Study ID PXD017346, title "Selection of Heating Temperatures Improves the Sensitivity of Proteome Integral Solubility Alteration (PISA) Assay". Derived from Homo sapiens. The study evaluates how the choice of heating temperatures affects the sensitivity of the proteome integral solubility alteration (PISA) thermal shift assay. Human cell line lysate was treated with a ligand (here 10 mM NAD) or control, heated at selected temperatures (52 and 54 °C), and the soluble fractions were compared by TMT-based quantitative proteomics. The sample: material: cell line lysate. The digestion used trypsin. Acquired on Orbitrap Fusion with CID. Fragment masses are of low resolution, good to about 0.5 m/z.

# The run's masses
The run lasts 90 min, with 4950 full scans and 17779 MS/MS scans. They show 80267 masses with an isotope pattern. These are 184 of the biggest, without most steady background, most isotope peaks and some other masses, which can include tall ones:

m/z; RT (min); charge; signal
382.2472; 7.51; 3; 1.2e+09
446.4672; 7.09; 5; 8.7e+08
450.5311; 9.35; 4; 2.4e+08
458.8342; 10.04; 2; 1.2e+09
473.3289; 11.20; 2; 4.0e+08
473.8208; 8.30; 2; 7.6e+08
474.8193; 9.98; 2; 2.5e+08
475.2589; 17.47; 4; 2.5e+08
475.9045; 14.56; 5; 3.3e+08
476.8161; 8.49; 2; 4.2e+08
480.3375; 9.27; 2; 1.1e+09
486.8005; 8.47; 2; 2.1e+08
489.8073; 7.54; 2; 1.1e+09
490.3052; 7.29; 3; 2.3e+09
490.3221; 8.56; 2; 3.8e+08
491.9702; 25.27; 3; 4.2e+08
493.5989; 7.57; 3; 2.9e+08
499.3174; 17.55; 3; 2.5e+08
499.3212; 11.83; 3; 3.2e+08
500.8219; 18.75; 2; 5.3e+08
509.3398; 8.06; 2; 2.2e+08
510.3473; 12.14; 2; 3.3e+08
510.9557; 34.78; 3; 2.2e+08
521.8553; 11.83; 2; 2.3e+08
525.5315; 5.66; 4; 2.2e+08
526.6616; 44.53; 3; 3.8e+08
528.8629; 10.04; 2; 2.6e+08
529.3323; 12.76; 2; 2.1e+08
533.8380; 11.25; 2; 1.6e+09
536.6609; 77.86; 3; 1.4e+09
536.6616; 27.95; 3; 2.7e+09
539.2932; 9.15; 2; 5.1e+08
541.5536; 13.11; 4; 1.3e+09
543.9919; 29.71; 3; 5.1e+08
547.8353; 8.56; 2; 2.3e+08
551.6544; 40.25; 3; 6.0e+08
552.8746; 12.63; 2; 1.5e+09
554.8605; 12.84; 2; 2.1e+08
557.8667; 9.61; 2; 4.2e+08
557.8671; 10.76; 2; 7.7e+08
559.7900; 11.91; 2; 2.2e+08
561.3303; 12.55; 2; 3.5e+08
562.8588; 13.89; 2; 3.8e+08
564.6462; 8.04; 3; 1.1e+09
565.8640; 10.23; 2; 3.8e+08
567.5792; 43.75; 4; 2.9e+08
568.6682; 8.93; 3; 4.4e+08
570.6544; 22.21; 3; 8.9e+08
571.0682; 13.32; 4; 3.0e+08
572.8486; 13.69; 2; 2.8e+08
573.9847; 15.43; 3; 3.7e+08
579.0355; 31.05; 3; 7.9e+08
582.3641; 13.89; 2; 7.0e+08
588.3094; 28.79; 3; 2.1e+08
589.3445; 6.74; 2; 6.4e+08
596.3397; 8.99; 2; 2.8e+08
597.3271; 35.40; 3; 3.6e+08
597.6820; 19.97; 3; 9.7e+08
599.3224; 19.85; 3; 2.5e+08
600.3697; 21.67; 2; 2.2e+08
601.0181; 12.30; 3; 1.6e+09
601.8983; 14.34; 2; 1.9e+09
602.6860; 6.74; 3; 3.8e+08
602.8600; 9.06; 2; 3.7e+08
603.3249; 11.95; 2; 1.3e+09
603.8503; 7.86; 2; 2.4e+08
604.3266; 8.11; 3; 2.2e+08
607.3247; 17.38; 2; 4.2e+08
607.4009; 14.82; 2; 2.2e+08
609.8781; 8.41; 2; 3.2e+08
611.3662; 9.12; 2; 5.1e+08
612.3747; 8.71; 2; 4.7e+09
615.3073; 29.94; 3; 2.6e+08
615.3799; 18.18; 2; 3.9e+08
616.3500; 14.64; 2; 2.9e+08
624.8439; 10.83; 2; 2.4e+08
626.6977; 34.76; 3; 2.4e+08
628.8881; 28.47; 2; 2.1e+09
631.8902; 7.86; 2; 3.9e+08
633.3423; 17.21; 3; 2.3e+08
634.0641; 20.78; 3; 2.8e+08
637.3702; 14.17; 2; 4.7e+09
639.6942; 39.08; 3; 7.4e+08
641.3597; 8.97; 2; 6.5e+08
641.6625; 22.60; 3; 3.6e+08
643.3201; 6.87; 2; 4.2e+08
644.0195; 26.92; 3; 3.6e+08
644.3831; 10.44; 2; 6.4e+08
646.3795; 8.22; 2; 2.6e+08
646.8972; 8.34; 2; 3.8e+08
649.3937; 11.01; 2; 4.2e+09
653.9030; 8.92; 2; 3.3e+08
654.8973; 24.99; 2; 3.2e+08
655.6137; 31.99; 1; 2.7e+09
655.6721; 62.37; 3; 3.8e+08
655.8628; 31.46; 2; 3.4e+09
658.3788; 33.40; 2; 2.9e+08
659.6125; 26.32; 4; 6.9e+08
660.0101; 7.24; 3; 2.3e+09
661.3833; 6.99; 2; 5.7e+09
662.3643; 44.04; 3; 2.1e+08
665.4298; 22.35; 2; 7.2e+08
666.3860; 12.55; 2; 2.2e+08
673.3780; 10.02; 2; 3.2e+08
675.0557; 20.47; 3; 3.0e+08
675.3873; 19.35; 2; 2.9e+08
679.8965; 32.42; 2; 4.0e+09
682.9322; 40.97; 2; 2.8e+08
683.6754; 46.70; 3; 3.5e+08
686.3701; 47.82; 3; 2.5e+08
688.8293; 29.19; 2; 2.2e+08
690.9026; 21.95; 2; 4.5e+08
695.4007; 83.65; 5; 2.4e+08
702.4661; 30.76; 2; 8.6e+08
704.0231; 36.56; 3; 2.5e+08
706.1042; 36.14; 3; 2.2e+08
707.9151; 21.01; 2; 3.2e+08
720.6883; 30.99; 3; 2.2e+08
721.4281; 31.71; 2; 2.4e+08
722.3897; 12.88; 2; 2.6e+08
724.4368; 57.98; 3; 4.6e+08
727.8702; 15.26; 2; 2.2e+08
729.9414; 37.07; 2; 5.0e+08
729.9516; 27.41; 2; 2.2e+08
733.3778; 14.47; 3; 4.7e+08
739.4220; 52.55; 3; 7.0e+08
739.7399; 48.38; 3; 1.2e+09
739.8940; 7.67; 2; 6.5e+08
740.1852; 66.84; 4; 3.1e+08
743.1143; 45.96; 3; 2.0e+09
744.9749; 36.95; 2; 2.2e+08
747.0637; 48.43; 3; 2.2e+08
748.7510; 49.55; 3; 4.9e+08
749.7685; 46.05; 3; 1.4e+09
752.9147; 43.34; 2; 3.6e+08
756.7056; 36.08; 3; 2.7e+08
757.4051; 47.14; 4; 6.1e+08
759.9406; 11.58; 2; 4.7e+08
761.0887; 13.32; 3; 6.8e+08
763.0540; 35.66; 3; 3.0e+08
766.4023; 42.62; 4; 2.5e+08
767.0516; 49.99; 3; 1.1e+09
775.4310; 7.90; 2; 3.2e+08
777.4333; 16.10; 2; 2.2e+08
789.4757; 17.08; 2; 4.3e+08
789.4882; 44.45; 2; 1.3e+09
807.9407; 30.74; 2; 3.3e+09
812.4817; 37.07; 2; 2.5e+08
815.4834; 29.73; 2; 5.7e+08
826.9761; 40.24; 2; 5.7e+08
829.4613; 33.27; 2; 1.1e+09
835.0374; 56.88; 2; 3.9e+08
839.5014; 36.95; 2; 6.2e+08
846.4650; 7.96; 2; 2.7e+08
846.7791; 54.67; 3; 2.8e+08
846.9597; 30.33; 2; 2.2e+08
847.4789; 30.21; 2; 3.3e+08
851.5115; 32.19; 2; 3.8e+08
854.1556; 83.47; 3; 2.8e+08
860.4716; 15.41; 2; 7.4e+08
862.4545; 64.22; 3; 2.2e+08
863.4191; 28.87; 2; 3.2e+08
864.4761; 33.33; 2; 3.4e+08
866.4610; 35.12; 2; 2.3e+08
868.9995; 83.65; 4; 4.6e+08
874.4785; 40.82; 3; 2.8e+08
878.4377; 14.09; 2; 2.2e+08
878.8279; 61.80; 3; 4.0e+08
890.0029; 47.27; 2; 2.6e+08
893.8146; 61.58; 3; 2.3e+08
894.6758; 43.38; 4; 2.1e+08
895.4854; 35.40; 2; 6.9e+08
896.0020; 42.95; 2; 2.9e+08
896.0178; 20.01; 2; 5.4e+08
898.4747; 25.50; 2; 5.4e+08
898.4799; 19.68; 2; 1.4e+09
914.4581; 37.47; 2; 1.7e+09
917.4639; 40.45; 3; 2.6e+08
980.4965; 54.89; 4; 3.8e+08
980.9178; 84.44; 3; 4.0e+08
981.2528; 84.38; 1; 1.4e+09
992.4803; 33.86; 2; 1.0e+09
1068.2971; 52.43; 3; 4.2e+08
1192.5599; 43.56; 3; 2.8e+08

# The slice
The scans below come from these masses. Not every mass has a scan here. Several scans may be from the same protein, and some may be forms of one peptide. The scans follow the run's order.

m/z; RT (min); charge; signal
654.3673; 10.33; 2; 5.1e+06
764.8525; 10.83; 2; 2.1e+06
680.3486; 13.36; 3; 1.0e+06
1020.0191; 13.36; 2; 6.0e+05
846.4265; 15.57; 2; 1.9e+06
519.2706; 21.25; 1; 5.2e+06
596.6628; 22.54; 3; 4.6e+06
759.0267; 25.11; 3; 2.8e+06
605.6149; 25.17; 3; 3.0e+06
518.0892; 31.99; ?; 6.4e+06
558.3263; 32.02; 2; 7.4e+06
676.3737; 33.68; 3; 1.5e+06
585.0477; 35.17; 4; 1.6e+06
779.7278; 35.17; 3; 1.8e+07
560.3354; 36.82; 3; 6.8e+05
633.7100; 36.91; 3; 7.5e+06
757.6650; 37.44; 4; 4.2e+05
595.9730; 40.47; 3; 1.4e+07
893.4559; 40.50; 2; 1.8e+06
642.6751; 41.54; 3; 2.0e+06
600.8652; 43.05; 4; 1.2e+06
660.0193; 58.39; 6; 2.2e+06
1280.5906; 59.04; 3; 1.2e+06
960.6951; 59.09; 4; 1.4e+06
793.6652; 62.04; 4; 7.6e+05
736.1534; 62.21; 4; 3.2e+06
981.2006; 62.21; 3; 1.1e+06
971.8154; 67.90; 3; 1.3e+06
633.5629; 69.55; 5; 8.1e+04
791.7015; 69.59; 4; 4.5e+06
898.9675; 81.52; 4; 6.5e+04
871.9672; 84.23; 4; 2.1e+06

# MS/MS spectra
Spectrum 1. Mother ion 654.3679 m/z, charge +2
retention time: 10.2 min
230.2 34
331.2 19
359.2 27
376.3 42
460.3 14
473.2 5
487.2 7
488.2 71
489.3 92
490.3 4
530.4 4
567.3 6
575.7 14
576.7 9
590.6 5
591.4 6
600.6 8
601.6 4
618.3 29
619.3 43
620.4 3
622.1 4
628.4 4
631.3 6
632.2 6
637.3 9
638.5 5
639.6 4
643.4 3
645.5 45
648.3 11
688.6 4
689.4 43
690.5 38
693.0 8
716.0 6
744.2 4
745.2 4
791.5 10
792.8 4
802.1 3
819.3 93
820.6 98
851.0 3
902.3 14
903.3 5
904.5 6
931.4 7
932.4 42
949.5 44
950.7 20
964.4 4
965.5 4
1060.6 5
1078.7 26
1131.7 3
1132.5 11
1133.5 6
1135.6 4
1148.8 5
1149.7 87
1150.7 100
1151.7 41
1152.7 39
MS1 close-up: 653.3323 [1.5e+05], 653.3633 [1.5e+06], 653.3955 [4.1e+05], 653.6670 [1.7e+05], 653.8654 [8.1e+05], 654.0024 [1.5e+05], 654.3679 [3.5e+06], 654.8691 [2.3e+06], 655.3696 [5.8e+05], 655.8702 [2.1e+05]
Candidate: [TMT6plex]-EEMAELK[TMT6plex]
Assignment confidence: 99%
Fragment matches: y1+ 376.3; y2+ 489.3; y3+ 618.3; y4+ 689.4; y5+ 820.6; y6+ 949.5; b1+ 359.2; b2+ 488.2; b3+ 619.3; b5+ 819.3; b6+ 932.4; a1+ 331.2; a2+ 460.3; a3+ 591.4; a6+ 904.5; prec-H2O++ 645.5; y2+ iso1 490.3; b3+ iso1 620.4; y6+ iso1 950.7

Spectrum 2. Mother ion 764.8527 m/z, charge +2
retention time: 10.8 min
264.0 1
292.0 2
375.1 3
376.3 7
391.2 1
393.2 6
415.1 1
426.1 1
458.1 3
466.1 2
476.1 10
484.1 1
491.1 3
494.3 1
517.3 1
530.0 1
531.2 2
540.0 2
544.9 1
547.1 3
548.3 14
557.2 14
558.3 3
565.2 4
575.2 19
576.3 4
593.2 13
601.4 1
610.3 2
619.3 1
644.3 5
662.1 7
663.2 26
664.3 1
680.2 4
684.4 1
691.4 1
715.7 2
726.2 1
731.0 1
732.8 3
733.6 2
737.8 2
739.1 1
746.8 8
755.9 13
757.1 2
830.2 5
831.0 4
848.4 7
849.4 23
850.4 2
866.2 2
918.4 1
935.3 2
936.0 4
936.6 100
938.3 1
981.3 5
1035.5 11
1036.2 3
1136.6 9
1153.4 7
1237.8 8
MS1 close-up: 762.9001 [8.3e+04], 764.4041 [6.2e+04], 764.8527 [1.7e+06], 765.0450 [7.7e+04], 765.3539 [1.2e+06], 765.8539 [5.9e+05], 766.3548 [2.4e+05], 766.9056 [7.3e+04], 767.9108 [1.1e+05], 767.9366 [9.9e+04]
Candidate: C[Carbamidomethyl]MTTVSWDGDK[TMT6plex]
Assignment confidence: 99%
Fragment matches: y1+ 376.3; y3+ 548.3; y4+ 663.2; y5+ 849.4; y6+ 936.6; y7+ 1035.5; y8+ 1136.6; y9+ 1237.8; b3+ 393.2; b5+ 593.2; b6+ 680.2; b8+ 981.3; b10+ 1153.4; b3-H2O+ 375.1; b4-H2O+ 476.1; b5-H2O+ 575.2; b6-H2O+ 662.1; b7-H2O+ 848.4; a5+ 565.2; prec-H2O++ 755.9; b5-H2O+ iso1 576.3; y4+ iso1 664.3; y5+ iso1 850.4

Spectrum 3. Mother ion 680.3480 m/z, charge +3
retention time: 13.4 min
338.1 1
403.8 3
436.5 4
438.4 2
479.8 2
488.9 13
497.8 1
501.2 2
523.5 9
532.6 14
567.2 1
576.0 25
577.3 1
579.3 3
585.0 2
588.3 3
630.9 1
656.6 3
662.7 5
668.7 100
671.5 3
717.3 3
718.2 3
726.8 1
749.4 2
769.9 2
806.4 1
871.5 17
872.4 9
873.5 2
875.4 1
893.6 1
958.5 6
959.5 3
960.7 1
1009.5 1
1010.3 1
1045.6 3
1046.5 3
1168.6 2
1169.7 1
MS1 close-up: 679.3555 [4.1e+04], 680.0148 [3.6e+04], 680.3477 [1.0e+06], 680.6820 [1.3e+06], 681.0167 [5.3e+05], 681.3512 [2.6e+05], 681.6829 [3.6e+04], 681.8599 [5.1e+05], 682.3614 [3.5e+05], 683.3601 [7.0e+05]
Candidate: [TMT6plex]-SYVVAGSTSSPSVSYYR
Assignment confidence: 99%
Fragment matches: y3+ 501.2; y4+ 588.3; y7+ 871.5; y7++ 436.5; y8+ 958.5; y8++ 479.8; y9+ 1045.6; y9++ 523.5; b3+ 579.3; b6++ 403.8; b10+ 1168.6; b14++ 769.9; b8-H2O++ 488.9; b9-H2O++ 532.6; b10-H2O++ 576.0; b13-H2O++ 717.3; y7+ iso1 872.4; y8+ iso1 959.5; b10+ iso1 1169.7

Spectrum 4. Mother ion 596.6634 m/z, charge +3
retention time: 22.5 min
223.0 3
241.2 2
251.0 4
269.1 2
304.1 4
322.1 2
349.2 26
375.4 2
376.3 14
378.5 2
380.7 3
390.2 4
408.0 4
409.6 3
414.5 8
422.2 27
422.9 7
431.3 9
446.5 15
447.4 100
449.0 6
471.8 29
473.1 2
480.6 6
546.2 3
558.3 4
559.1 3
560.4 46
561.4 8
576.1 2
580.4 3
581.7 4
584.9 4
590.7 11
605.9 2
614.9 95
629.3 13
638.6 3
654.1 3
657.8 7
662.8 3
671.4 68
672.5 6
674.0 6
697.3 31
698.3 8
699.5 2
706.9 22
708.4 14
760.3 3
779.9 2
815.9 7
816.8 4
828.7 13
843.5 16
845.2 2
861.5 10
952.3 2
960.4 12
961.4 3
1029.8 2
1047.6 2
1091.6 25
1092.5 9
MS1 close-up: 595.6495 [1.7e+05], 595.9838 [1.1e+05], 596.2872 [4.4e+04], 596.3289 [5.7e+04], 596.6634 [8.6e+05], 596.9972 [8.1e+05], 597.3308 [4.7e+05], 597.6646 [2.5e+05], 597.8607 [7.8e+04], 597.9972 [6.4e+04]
Candidate: [TMT6plex]-C[Carbamidomethyl]PAAMTVMHLAK[TMT6plex]
Assignment confidence: 99%
Fragment matches: y1+ 376.3; y2+ 447.4; y3+ 560.4; y4+ 697.3; y4++ 349.2; y5+ 828.7; y8++ 580.4; b1+ 390.2; b3+ 558.3; b4+ 629.3; b5+ 760.3; b6+ 861.5; b6++ 431.3; b7+ 960.4; b8+ 1091.6; b9++ 614.9; b10++ 671.4; b11++ 706.9; b6-H2O+ 843.5; b6-H2O++ 422.2; b7-H2O++ 471.8; prec-H2O+++ 590.7; y3+ iso1 561.4; y4+ iso1 698.3; b7+ iso1 961.4; b8+ iso1 1092.5

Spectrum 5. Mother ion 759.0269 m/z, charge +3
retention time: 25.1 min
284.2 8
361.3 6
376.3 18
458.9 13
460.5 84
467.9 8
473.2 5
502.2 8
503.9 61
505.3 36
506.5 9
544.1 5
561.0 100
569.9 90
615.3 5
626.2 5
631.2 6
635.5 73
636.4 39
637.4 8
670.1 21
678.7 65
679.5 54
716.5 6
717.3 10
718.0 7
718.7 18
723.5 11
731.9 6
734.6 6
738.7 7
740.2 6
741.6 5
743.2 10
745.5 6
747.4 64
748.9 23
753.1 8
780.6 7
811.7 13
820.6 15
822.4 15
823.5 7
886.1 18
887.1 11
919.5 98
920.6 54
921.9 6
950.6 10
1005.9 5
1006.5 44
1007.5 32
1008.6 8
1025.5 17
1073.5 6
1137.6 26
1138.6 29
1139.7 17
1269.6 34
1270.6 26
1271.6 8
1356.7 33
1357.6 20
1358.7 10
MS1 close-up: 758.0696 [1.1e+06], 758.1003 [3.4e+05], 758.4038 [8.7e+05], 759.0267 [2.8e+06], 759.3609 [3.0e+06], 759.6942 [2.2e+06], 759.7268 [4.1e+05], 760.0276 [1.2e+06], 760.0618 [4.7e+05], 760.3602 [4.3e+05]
Candidate: [TMT6plex]-MVGSC[Carbamidomethyl]C[Carbamidomethyl]TIMSPGEMEK[TMT6plex]
Assignment confidence: 99%
Fragment matches: y1+ 376.3; y2+ 505.3; y3+ 636.4; y5+ 822.4; y6+ 919.5; y7+ 1006.5; y7++ 503.9; y8+ 1137.6; b1+ 361.3; b7+ 1025.5; b8+ 1138.6; b8++ 569.9; b9+ 1269.6; b9++ 635.5; b10+ 1356.7; b10++ 678.7; b13++ 820.6; b14++ 886.1; b15++ 950.6; b8-H2O++ 561.0; b10-H2O++ 670.1; y6++ or b2+ 460.5; prec-H2O+++ 753.1; y2+ iso1 506.5; y3+ iso1 637.4; y5+ iso1 823.5; y6+ iso1 920.6; y7+ iso1 1007.5; b8+ iso1 1139.7; b9+ iso1 1270.6; b10+ iso1 1357.6

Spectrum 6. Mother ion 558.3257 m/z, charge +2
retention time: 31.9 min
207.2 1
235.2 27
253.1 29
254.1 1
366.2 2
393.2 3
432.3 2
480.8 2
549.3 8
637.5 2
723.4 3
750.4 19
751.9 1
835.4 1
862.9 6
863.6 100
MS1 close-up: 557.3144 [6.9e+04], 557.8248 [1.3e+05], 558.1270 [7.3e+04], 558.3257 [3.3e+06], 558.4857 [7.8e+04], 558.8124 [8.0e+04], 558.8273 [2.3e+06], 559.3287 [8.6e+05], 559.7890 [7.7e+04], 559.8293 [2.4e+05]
Candidate: [TMT6plex]-YPFILPH
Assignment confidence: 98%
Fragment matches: y2+ 253.1; y3+ 366.2; y6+ 723.4; b1+ 393.2; b3+ 637.5; b4+ 750.4; b5+ 863.6; y2-H2O+ 235.2; prec-H2O++ 549.3

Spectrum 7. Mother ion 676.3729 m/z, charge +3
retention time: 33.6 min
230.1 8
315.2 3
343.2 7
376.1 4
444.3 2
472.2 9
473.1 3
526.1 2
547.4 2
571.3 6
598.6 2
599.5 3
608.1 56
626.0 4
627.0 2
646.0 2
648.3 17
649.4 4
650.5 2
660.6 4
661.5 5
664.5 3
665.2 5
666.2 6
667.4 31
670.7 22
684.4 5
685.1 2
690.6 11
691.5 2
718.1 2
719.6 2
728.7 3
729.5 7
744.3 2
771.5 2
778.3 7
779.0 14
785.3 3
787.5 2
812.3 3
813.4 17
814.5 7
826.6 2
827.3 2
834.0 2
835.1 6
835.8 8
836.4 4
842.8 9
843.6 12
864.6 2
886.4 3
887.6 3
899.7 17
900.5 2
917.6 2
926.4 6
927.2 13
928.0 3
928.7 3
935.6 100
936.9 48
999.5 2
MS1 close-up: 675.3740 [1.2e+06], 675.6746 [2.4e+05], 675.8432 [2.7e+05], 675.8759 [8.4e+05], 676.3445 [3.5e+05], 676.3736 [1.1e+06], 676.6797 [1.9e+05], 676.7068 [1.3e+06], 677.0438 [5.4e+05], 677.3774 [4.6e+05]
Candidate: [TMT6plex]-LEVLESQLSEGSQK[TMT6plex] with a sodium ion in place of a proton (+21.982 Da); the site is not settled
Assignment confidence: 90%
Fragment matches: y1+ 376.1; y4+ 648.3; y6+ 886.4; y7+ 999.5; y9++ 608.1; y12++ 778.3; y13++ 842.8; b1+ 343.2; b2+ 472.2; b3+ 571.3; b4+ 684.4; b5+ 813.4; b10++ 690.6; a1+ 315.2; a2+ 444.3; prec-H2O+++ 670.7; b2+ iso1 473.1; y4+ iso1 649.4; b5+ iso1 814.5; y6+ iso1 887.6

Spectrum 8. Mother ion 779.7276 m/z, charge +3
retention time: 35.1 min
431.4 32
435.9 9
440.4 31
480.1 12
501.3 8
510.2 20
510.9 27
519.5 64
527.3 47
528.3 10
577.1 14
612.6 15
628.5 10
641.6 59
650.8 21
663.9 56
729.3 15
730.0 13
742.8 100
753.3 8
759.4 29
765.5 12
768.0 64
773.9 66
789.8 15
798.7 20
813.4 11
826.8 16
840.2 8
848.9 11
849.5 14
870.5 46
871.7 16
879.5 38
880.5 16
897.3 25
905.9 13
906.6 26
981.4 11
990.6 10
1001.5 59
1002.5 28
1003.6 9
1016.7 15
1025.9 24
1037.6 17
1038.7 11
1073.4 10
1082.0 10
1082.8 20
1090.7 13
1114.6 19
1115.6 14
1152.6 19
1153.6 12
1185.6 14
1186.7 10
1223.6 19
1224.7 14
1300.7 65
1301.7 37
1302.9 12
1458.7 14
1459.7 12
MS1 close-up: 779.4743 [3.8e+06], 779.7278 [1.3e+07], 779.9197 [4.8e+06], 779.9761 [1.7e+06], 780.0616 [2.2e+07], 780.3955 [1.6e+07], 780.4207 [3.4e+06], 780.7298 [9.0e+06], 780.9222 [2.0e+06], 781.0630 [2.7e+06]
Candidate: [TMT6plex]-C[Carbamidomethyl]IFYGMIADGTHTNPAALR
Assignment confidence: 99%
Fragment matches: y5+ 527.3; y6+ 641.6; y8+ 879.5; y10+ 1037.6; y10++ 519.5; y11+ 1152.6; y11++ 577.1; y12+ 1223.6; b4+ 813.4; b5+ 870.5; b6+ 1001.5; b7+ 1114.6; b8+ 1185.6; b9+ 1300.7; b11+ 1458.7; b12++ 798.7; b13++ 848.9; b14++ 905.9; b17++ 1025.9; b18++ 1082.0; b17-H2O++ 1016.7; y12++ or y17+++ 612.6; prec-H2O+++ 773.9; y5+ iso1 528.3; y8+ iso1 880.5; b6+ iso1 1002.5; y10+ iso1 1038.7; b7+ iso1 1115.6; y11+ iso1 1153.6; b8+ iso1 1186.7; y12+ iso1 1224.7; b9+ iso1 1301.7; b11+ iso1 1459.7

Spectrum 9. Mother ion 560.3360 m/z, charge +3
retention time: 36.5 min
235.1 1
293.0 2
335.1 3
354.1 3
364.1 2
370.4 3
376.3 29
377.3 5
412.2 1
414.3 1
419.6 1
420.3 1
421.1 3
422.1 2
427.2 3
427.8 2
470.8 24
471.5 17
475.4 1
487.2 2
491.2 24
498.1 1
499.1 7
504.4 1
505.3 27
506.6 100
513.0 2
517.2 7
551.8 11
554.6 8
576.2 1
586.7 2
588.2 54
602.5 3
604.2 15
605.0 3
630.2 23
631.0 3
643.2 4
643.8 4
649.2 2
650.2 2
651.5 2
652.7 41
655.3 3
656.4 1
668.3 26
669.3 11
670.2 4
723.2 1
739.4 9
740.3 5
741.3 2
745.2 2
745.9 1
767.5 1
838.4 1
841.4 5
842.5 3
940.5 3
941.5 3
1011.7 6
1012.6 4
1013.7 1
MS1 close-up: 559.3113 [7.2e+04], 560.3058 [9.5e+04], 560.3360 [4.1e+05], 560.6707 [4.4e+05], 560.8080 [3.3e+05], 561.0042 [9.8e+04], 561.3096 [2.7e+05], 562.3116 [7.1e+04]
Candidate: [TMT6plex]-VIGGVWVAYEK[TMT6plex]
Assignment confidence: 99%
Fragment matches: y1+ 376.3; y2+ 505.3; y3+ 668.3; y4+ 739.4; y4++ 370.4; y5+ 838.4; b5+ 655.3; b6+ 841.4; b7+ 940.5; b7++ 470.8; b8+ 1011.7; b8++ 506.6; b9++ 588.2; b10++ 652.7; y2-H2O+ 487.2; y1+ iso1 377.3; b5+ iso1 656.4; y3+ iso1 669.3; y4+ iso1 740.3; b6+ iso1 842.5; b8+ iso1 1012.6

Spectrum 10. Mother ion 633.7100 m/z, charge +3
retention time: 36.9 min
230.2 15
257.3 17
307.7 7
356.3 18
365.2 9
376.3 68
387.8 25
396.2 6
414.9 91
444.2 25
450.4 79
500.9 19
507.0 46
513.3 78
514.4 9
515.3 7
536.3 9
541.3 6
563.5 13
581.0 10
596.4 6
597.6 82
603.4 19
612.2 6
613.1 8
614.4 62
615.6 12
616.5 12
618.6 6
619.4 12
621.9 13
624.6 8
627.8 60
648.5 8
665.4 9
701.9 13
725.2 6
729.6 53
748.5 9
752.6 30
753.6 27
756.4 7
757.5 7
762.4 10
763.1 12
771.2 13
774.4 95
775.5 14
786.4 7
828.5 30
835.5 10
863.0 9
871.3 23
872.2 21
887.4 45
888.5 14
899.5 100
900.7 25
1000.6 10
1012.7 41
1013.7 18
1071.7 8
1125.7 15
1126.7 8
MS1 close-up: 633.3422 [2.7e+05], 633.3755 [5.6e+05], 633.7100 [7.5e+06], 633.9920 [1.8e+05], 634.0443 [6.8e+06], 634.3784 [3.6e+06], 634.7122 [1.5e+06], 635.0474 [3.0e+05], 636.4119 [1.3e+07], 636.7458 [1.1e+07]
Candidate: [TMT6plex]-EGVTLVAILC[Carbamidomethyl]THK[TMT6plex]
Assignment confidence: 99%
Fragment matches: y1+ 376.3; y2+ 513.3; y2++ 257.3; y3+ 614.4; y3++ 307.7; y4+ 774.4; y4++ 387.8; y5+ 887.4; y5++ 444.2; y6+ 1000.6; y6++ 500.9; y7+ 1071.7; y7++ 536.3; y12++ 771.2; b6+ 828.5; b6++ 414.9; b7+ 899.5; b7++ 450.4; b8+ 1012.7; b8++ 507.0; b9+ 1125.7; b9++ 563.5; y3-H2O+ 596.4; y4-H2O+ 756.4; y4-NH3+ 757.5; prec-H2O+++ 627.8; y2+ iso1 514.4; y4+ iso1 775.5; y5+ iso1 888.5; b7+ iso1 900.7; b8+ iso1 1013.7; b9+ iso1 1126.7

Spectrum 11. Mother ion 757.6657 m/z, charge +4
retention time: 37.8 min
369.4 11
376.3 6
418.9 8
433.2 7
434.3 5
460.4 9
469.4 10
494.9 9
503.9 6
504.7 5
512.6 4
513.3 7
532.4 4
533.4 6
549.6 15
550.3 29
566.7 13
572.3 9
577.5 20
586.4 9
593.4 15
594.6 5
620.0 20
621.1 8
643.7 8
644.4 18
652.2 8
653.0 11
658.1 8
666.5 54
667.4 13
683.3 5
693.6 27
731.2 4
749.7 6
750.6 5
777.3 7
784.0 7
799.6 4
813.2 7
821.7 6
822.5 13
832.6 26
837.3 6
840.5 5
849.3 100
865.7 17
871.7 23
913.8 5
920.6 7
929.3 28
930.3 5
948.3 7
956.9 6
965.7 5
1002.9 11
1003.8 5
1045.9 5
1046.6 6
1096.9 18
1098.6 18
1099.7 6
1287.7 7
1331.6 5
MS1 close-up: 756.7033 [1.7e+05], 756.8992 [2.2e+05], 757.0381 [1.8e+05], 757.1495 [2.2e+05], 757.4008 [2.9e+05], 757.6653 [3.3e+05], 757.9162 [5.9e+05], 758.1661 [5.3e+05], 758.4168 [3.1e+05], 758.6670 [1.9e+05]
Candidate: [TMT6plex]-ILSHGVTSFC[Carbamidomethyl]PTLVTSPPEVYHK[TMT6plex]
Assignment confidence: 99%
Fragment matches: y1+ 376.3; y2+ 513.3; y7+ 1098.6; y8++ 593.4; y10++ 693.6; y13++ 849.3; y13+++ 566.7; y14++ 929.3; y14+++ 620.0; y15++ 1002.9; y17++ 1096.9; b5++ 369.4; b6++ 418.9; b7++ 469.4; b9++ 586.4; b10+ 1331.6; b10++ 666.5; b14++ 871.7; b16++ 965.7; y7+ iso1 1099.7

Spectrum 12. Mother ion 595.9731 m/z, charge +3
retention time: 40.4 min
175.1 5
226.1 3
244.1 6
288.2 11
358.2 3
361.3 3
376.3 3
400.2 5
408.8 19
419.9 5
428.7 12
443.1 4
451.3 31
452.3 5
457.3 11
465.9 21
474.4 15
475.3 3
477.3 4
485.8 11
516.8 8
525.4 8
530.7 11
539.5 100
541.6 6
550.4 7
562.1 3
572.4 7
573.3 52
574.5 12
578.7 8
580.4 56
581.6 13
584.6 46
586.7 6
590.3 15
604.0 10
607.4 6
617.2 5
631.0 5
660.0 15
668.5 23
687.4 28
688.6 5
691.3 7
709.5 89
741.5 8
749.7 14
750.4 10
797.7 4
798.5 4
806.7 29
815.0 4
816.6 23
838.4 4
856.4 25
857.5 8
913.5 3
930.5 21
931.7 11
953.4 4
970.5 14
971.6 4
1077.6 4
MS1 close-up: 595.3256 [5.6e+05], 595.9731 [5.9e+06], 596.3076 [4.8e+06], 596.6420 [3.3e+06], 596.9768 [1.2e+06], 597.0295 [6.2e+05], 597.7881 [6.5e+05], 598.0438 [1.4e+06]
Candidate: [TMT6plex]-MLVNENFEEYLR
Assignment confidence: 99%
Fragment matches: y1+ 175.1; y2+ 288.2; y3+ 451.3; y4+ 580.4; y5+ 709.5; y6+ 856.4; y6++ 428.7; y7+ 970.5; y7++ 485.8; y8++ 550.4; y9++ 607.4; b1+ 361.3; b2+ 474.4; b3+ 573.3; b4+ 687.4; b5++ 408.8; b6+ 930.5; b6++ 465.9; b7+ 1077.6; b7++ 539.5; b8++ 604.0; b9++ 668.5; b10++ 749.7; b11++ 806.7; y5-H2O+ 691.3; y6-H2O++ 419.9; y7-NH3+ 953.4; b6-NH3+ 913.5; prec-H2O+++ 590.3; y3+ iso1 452.3; b2+ iso1 475.3; b3+ iso1 574.5; y6+ iso1 857.5; y7+ iso1 971.6

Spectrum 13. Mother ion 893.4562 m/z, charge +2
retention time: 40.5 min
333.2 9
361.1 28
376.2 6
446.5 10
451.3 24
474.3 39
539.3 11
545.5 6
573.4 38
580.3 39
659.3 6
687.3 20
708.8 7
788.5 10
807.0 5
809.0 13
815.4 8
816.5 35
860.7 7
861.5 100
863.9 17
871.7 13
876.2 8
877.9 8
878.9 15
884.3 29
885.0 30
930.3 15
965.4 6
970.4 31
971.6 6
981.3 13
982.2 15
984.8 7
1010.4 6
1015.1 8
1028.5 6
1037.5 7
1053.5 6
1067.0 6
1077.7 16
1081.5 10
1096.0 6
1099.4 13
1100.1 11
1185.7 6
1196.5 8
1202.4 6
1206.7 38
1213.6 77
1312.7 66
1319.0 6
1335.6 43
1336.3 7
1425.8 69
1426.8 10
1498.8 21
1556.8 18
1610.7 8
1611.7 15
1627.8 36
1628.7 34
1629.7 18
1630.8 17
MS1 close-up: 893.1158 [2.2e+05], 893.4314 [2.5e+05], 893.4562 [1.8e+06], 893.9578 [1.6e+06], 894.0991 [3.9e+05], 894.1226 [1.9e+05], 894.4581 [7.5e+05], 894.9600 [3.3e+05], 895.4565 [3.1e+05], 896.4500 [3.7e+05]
Same neutral mass as scan 12, in a different charge state and at about the same time. Shared peaks include scan 12's b2+, b3+, b4+, b6+, b7+, y3+, y4+ and y7+.
Candidate: [TMT6plex]-MLVNENFEEYLR
Assignment confidence: 99%
Fragment matches: y3+ 451.3; y4+ 580.3; y7+ 970.4; y8+ 1099.4; y9+ 1213.6; y10+ 1312.7; y11+ 1425.8; b1+ 361.1; b2+ 474.3; b3+ 573.4; b4+ 687.3; b5+ 816.5; b6+ 930.3; b7+ 1077.7; b8+ 1206.7; b9+ 1335.6; b10+ 1498.8; b11+ 1611.7; y8-H2O+ 1081.5; y9-NH3+ 1196.5; a1+ 333.2; a2+ 446.5; a3+ 545.5; a4+ 659.3; a5+ 788.5; prec-H2O++ 884.3; y7+ iso1 971.6; y11+ iso1 1426.8

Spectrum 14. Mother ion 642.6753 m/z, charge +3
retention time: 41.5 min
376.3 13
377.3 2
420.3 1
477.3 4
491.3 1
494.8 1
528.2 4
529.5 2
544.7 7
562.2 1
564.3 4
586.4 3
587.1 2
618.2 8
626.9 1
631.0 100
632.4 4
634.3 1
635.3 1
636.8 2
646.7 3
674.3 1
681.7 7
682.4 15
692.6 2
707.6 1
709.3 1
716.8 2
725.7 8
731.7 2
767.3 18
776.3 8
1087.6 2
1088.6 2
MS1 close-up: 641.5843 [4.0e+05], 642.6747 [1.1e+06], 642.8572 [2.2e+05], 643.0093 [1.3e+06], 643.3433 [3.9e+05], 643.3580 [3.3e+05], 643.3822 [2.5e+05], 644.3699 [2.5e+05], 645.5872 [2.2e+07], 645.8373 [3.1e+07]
Candidate: [TMT6plex]-TYTFDMVFGASTK[TMT6plex]
Assignment confidence: 90%
Fragment matches: y1+ 376.3; y2+ 477.3; y3+ 564.3; y5+ 692.6; b7+ 1087.6; b11++ 725.7; b12-H2O++ or b12-NH3++ 767.3; prec-H2O+++ 636.8; y1+ iso1 377.3

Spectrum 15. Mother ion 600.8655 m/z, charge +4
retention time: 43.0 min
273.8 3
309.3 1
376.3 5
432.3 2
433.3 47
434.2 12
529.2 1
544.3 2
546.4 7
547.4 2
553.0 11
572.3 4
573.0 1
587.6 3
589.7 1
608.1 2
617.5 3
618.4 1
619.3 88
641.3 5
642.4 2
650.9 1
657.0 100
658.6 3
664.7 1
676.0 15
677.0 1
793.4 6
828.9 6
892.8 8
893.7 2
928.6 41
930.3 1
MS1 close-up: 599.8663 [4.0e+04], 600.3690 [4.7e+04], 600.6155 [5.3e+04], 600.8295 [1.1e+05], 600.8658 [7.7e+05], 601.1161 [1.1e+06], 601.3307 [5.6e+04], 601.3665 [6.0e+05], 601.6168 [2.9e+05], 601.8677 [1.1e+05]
Candidate: [TMT6plex]-VAAGLPPILVHTDAAQALGK[TMT6plex]
Assignment confidence: 90%
Fragment matches: y1+ 376.3; y2+ 433.3; y3+ 546.4; y3++ 273.8; y4+ 617.5; y15+++ 587.6; b5+ 641.3; b16++ 892.8; y2+ iso1 434.2; y3+ iso1 547.4; y4+ iso1 618.4; b5+ iso1 642.4

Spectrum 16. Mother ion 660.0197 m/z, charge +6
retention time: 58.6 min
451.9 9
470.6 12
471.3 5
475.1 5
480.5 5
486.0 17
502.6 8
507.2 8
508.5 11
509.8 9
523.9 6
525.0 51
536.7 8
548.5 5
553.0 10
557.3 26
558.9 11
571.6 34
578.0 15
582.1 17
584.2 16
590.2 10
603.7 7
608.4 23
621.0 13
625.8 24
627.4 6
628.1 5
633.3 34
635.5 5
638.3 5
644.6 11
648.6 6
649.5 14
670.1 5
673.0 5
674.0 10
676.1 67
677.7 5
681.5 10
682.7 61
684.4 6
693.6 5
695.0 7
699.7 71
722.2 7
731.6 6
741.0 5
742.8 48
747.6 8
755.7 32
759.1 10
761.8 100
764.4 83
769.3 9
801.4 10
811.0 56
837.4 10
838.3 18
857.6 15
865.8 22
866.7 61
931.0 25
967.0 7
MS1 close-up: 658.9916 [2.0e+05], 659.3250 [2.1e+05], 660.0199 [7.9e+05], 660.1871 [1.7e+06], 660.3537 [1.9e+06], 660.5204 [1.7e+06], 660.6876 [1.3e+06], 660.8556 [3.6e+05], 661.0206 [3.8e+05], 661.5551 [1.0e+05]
Candidate: [TMT6plex]-GNK[TMT6plex]PDFHLAMPTEQAEGFYNSFLEQLRK[TMT6plex]
Assignment confidence: 98%
Fragment matches: y5++ 451.9; y6++ 508.5; y9++ 682.7; y14+++ 644.6; b5++ 486.0; b14+++ 676.1; b15+++ 699.7; b17+++ 761.8

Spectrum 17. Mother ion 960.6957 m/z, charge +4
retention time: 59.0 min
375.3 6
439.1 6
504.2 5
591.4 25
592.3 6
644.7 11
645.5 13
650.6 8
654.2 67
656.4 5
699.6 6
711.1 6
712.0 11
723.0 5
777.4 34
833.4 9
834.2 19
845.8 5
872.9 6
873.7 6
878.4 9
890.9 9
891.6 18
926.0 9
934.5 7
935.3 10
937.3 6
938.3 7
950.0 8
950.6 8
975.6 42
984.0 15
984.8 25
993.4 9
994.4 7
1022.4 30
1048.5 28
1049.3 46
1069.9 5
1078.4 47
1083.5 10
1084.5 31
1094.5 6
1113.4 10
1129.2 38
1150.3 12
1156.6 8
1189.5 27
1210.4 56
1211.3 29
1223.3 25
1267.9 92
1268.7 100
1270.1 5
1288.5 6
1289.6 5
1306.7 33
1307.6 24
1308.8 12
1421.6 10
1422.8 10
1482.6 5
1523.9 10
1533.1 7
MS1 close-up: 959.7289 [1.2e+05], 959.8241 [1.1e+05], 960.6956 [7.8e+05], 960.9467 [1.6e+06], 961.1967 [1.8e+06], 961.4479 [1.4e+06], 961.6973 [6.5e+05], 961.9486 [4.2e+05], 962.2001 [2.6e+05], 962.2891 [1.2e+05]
Candidate: [TMT6plex]-IYVLGGYDGHTFLDSVEC[Carbamidomethyl]YDPDTDTWSEVTR
Assignment confidence: 99%
Fragment matches: y3+ 375.3; y4+ 504.2; y5+ 591.4; y6+ 777.4; y7+ 878.4; y8+ 993.4; y9+ 1094.5; y11+ 1306.7; y11++ 654.2; y12+ 1421.6; y14++ 872.9; y15++ 937.3; y21++ 1268.7; y26++ 1533.1; b13++ 833.4; b14++ 890.9; b15++ 934.5; b16++ 984.0; b17++ 1048.5; b19++ 1210.4; b20++ 1267.9; y11-H2O+ 1288.5; y5+ iso1 592.3; y11+ iso1 1307.6; y12+ iso1 1422.8

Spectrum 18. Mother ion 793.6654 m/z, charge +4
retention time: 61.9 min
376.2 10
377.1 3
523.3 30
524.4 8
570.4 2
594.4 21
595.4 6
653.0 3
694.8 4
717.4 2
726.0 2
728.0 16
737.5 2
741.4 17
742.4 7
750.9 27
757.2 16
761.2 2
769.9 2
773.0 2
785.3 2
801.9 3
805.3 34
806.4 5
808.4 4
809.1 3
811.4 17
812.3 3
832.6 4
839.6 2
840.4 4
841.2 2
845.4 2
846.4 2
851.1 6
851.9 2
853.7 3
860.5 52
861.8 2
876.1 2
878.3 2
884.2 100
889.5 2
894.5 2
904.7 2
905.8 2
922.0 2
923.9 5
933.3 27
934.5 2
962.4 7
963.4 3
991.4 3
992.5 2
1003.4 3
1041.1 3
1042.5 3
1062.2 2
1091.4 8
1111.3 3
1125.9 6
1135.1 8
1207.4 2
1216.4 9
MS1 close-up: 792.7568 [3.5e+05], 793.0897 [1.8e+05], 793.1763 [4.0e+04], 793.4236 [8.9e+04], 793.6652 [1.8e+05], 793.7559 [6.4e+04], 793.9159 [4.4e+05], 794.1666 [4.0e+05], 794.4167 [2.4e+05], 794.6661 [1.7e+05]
Candidate: [TMT6plex]-FMLEPDPEHRPDIFQVSYFAFK[TMT6plex]
Assignment confidence: 99%
Fragment matches: y1+ 376.2; y2+ 523.3; y3+ 594.4; y4+ 741.4; y6+ 991.4; y13++ 923.9; b6+ 962.4; b16++ 1091.4; b16+++ 728.0; b18++ 1216.4; b18+++ 811.4; b19+++ 860.5; b20+++ 884.2; y2+ iso1 524.4; y3+ iso1 595.4; y4+ iso1 742.4; b6+ iso1 963.4; y6+ iso1 992.5

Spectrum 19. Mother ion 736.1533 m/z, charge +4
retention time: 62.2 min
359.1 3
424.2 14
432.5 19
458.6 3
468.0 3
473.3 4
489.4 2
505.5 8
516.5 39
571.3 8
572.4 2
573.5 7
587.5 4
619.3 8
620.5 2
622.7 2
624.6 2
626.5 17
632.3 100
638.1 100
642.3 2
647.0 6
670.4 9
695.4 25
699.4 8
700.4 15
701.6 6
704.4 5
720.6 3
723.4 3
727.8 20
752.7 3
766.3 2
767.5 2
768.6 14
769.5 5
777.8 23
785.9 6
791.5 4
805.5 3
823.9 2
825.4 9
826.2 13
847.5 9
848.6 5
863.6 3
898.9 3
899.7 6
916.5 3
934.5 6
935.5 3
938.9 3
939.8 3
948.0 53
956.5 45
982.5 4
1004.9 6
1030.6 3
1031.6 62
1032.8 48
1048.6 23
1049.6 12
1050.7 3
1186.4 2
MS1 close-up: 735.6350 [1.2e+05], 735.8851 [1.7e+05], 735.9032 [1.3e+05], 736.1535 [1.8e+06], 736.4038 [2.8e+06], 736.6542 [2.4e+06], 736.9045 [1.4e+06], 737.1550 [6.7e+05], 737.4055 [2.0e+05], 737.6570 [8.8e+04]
Candidate: [TMT6plex]-DLELFSNPFNFK[TMT6plex]PEYAPISVR
Assignment confidence: 99%
Fragment matches: y5+ 571.3; y6+ 642.3; y7+ 805.5; y9+ 1031.6; y9++ 516.5; y12++ 825.4; y14++ 948.0; y14+++ 632.3; y15+++ 670.4; y16+++ 699.4; b4+ 700.4; b5+ 847.5; b5++ 424.2; b7+ 1048.6; b11++ 777.8; b12++ 956.5; b7-H2O+ 1030.6; y11++ or b11-H2O++ 768.6; y5+ iso1 572.4; b4+ iso1 701.6; b5+ iso1 848.6; b7+ iso1 1049.6

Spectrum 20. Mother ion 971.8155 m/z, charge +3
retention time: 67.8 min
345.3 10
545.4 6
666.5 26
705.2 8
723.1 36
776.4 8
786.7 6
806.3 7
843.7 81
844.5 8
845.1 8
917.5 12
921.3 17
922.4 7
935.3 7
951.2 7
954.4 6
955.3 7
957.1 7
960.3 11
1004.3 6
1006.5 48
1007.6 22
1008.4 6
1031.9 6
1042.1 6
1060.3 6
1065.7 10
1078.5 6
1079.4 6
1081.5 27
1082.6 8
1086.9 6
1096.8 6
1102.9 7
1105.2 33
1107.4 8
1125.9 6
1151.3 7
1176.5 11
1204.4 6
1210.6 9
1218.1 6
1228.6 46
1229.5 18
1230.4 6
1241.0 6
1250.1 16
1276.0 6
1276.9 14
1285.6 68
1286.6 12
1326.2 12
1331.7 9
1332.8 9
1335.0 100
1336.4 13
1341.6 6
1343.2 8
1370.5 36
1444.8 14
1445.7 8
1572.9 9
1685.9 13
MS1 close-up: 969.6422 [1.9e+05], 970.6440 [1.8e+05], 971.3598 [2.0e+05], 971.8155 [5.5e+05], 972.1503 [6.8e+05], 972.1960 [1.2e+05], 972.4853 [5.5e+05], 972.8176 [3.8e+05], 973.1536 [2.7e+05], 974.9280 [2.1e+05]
Candidate: [TMT6plex]-LQTGFTEPEVLQIFC[Carbamidomethyl]DTC[Carbamidomethyl]EAVAR
Assignment confidence: 99%
Fragment matches: y3+ 345.3; y5+ 545.4; y6+ 705.2; y7+ 806.3; y8+ 921.3; y9+ 1081.5; y10+ 1228.6; y11+ 1341.6; y16++ 954.4; b5+ 776.4; b7+ 1006.5; b10+ 1331.7; b10++ 666.5; b11+ 1444.8; b11++ 723.1; b12+ 1572.9; b13+ 1685.9; b13++ 843.7; b14++ 917.5; b17++ 1105.2; b21++ 1335.0; b22++ 1370.5; y10-H2O+ 1210.6; y8+ iso1 922.4; b7+ iso1 1007.6; y9+ iso1 1082.6; y10+ iso1 1229.5; b10+ iso1 1332.8; b11+ iso1 1445.7

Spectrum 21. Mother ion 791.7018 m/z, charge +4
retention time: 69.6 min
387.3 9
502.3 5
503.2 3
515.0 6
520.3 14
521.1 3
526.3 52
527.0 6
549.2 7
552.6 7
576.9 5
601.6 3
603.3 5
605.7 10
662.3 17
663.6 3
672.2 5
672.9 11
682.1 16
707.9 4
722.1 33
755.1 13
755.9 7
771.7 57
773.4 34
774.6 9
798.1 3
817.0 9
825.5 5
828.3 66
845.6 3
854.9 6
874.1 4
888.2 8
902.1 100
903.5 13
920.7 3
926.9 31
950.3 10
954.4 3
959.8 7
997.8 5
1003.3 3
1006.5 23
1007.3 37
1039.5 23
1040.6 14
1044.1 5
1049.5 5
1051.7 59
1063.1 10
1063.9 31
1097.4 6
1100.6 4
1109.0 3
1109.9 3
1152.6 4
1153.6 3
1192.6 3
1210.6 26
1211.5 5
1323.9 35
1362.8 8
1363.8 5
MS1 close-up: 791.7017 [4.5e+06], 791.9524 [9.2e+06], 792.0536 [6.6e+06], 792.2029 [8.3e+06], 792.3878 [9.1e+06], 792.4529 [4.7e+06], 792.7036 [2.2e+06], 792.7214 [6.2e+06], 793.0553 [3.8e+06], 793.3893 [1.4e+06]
Candidate: [TMT6plex]-SFQAERPALNVVIFPLLHEGLTDVIR
Assignment confidence: 99%
Fragment matches: y3+ 387.3; y4+ 502.3; y5+ 603.3; y7+ 773.4; y9+ 1039.5; y9++ 520.3; y10+ 1152.6; y10++ 576.9; y12+ 1362.8; y12++ 682.1; b11++ 722.1; b12++ 771.7; b13++ 828.3; b15++ 950.3; b16++ 1006.5; b17++ 1063.1; b18+++ 755.1; b20+++ 817.0; b23+++ 926.9; y7+ iso1 774.6; y9+ iso1 1040.6; y10+ iso1 1153.6; y12+ iso1 1363.8

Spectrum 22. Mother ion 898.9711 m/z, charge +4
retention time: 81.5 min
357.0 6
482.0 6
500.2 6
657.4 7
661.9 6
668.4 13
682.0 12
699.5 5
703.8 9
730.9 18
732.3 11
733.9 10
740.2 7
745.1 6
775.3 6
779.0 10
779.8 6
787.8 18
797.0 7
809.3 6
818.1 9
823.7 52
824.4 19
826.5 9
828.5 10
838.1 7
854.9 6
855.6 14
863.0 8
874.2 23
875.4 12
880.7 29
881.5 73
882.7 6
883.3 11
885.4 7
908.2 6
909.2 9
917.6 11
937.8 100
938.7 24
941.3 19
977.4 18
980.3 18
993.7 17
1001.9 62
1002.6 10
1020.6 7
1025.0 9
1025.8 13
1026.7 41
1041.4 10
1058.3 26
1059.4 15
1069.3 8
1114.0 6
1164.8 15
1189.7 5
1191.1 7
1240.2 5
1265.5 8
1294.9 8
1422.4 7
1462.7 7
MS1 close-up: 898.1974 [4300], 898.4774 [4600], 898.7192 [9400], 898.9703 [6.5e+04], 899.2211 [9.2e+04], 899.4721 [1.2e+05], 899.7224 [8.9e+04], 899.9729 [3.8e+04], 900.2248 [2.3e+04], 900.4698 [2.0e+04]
Candidate: none found

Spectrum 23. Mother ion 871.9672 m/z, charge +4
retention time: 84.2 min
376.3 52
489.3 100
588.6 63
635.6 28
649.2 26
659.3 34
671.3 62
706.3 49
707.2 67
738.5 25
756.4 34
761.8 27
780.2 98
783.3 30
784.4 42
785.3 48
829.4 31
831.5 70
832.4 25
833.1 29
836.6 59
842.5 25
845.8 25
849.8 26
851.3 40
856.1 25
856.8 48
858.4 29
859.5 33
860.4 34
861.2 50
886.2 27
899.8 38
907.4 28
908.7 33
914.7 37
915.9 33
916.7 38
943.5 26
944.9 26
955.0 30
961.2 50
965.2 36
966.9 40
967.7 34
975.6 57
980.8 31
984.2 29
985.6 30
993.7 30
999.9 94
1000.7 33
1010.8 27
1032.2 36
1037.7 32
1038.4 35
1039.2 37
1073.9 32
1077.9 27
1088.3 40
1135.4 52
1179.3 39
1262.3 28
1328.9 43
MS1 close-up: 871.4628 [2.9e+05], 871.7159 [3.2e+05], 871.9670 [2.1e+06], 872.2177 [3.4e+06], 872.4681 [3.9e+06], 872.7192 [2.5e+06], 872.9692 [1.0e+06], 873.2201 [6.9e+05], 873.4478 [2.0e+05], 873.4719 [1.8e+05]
Candidate: [TMT6plex]-LGTVEELANLAAFLC[Carbamidomethyl]SDYASWIN[Deamidated]GAVIK[TMT6plex]
Assignment confidence: 90%
Fragment matches: y1+ 376.3; y2+ 489.3; y3+ 588.6; y4+ 659.3; y6+ 831.5; y16++ 1037.7; b6+ 858.4; b10++ 635.6; b14++ 836.6; b15++ 916.7; b21-H2O++ 1262.3; a7+ 943.5; y14++ or b15-H2O++ 907.4; y6+ iso1 832.4

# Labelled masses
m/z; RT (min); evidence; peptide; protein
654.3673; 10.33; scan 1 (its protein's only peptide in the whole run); [TMT6plex]-EEMAELK[TMT6plex]; MCC (rests on one peptide)
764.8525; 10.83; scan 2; C[Carbamidomethyl]MTTVSWDGDK[TMT6plex]; RBP1
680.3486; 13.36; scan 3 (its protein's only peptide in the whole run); [TMT6plex]-SYVVAGSTSSPSVSYYR; PIK3R4 (rests on one peptide)
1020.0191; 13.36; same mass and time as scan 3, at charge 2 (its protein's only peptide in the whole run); [TMT6plex]-SYVVAGSTSSPSVSYYR; PIK3R4 (rests on one peptide)
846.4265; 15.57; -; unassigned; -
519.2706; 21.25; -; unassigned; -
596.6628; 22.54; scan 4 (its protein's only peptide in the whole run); [TMT6plex]-C[Carbamidomethyl]PAAMTVMHLAK[TMT6plex]; PCGF2 (rests on one peptide)
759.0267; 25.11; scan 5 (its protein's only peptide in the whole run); [TMT6plex]-MVGSC[Carbamidomethyl]C[Carbamidomethyl]TIMSPGEMEK[TMT6plex]; CDT1 (rests on one peptide)
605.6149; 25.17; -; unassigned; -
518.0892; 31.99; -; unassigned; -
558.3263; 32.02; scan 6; [TMT6plex]-YPFILPH; MCTS1 (or a close relative)
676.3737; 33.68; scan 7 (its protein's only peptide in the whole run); [TMT6plex]-LEVLESQLSEGSQK[TMT6plex] and a sodium ion in place of a proton (+21.982 Da), position not fixed by the fragments; MND1 (rests on one peptide)
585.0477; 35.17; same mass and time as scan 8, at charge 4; [TMT6plex]-C[Carbamidomethyl]IFYGMIADGTHTNPAALR; AMDHD2
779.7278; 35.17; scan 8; [TMT6plex]-C[Carbamidomethyl]IFYGMIADGTHTNPAALR; AMDHD2
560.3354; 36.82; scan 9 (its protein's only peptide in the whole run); [TMT6plex]-VIGGVWVAYEK[TMT6plex]; CRYBG3 (rests on one peptide)
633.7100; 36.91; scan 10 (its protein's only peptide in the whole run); [TMT6plex]-EGVTLVAILC[Carbamidomethyl]THK[TMT6plex]; PNKD (rests on one peptide)
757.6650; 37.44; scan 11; [TMT6plex]-ILSHGVTSFC[Carbamidomethyl]PTLVTSPPEVYHK[TMT6plex]; AMDHD2
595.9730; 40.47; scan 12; [TMT6plex]-MLVNENFEEYLR; RBP1
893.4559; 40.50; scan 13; [TMT6plex]-MLVNENFEEYLR; RBP1
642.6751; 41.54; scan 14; [TMT6plex]-TYTFDMVFGASTK[TMT6plex]; KIF11
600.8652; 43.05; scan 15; [TMT6plex]-VAAGLPPILVHTDAAQALGK[TMT6plex]; SCLY
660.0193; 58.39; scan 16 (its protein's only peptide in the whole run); [TMT6plex]-GNK[TMT6plex]PDFHLAMPTEQAEGFYNSFLEQLRK[TMT6plex]; DTD1 (rests on one peptide)
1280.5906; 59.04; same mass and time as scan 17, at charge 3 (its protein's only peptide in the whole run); [TMT6plex]-IYVLGGYDGHTFLDSVEC[Carbamidomethyl]YDPDTDTWSEVTR; KEAP1 (rests on one peptide)
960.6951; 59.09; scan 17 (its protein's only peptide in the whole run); [TMT6plex]-IYVLGGYDGHTFLDSVEC[Carbamidomethyl]YDPDTDTWSEVTR; KEAP1 (rests on one peptide)
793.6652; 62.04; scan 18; [TMT6plex]-FMLEPDPEHRPDIFQVSYFAFK[TMT6plex]; BMP2K
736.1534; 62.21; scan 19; [TMT6plex]-DLELFSNPFNFK[TMT6plex]PEYAPISVR; EPM2AIP1
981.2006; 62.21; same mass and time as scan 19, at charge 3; [TMT6plex]-DLELFSNPFNFK[TMT6plex]PEYAPISVR; EPM2AIP1
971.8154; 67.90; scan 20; [TMT6plex]-LQTGFTEPEVLQIFC[Carbamidomethyl]DTC[Carbamidomethyl]EAVAR; BMP2K
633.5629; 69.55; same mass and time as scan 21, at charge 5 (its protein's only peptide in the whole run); [TMT6plex]-SFQAERPALNVVIFPLLHEGLTDVIR; FBXL18 (rests on one peptide)
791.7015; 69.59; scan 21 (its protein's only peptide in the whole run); [TMT6plex]-SFQAERPALNVVIFPLLHEGLTDVIR; FBXL18 (rests on one peptide)
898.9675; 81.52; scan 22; unassigned; -
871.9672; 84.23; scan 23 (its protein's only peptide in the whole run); [TMT6plex]-LGTVEELANLAAFLC[Carbamidomethyl]SDYASWIN[Deamidated]GAVIK[TMT6plex]; DECR1 (rests on one peptide)

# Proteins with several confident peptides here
- Scans 2, 12 and 13: 2 peptides of Retinol-binding protein 1 (RBP1, P09455). These scans cover residues 11-22 and 83-93 of its 135 residues.
- Scans 8 and 11: 2 peptides of N-acetylglucosamine-6-phosphate deacetylase (AMDHD2, Q9Y303). These scans cover residues 98-120 and 261-279 of its 409 residues.
- Scans 18 and 20: 2 peptides of BMP-2-inducible protein kinase (BMP2K, Q9NSY1). These scans cover residues 146-168 and 296-317 of its 1161 residues.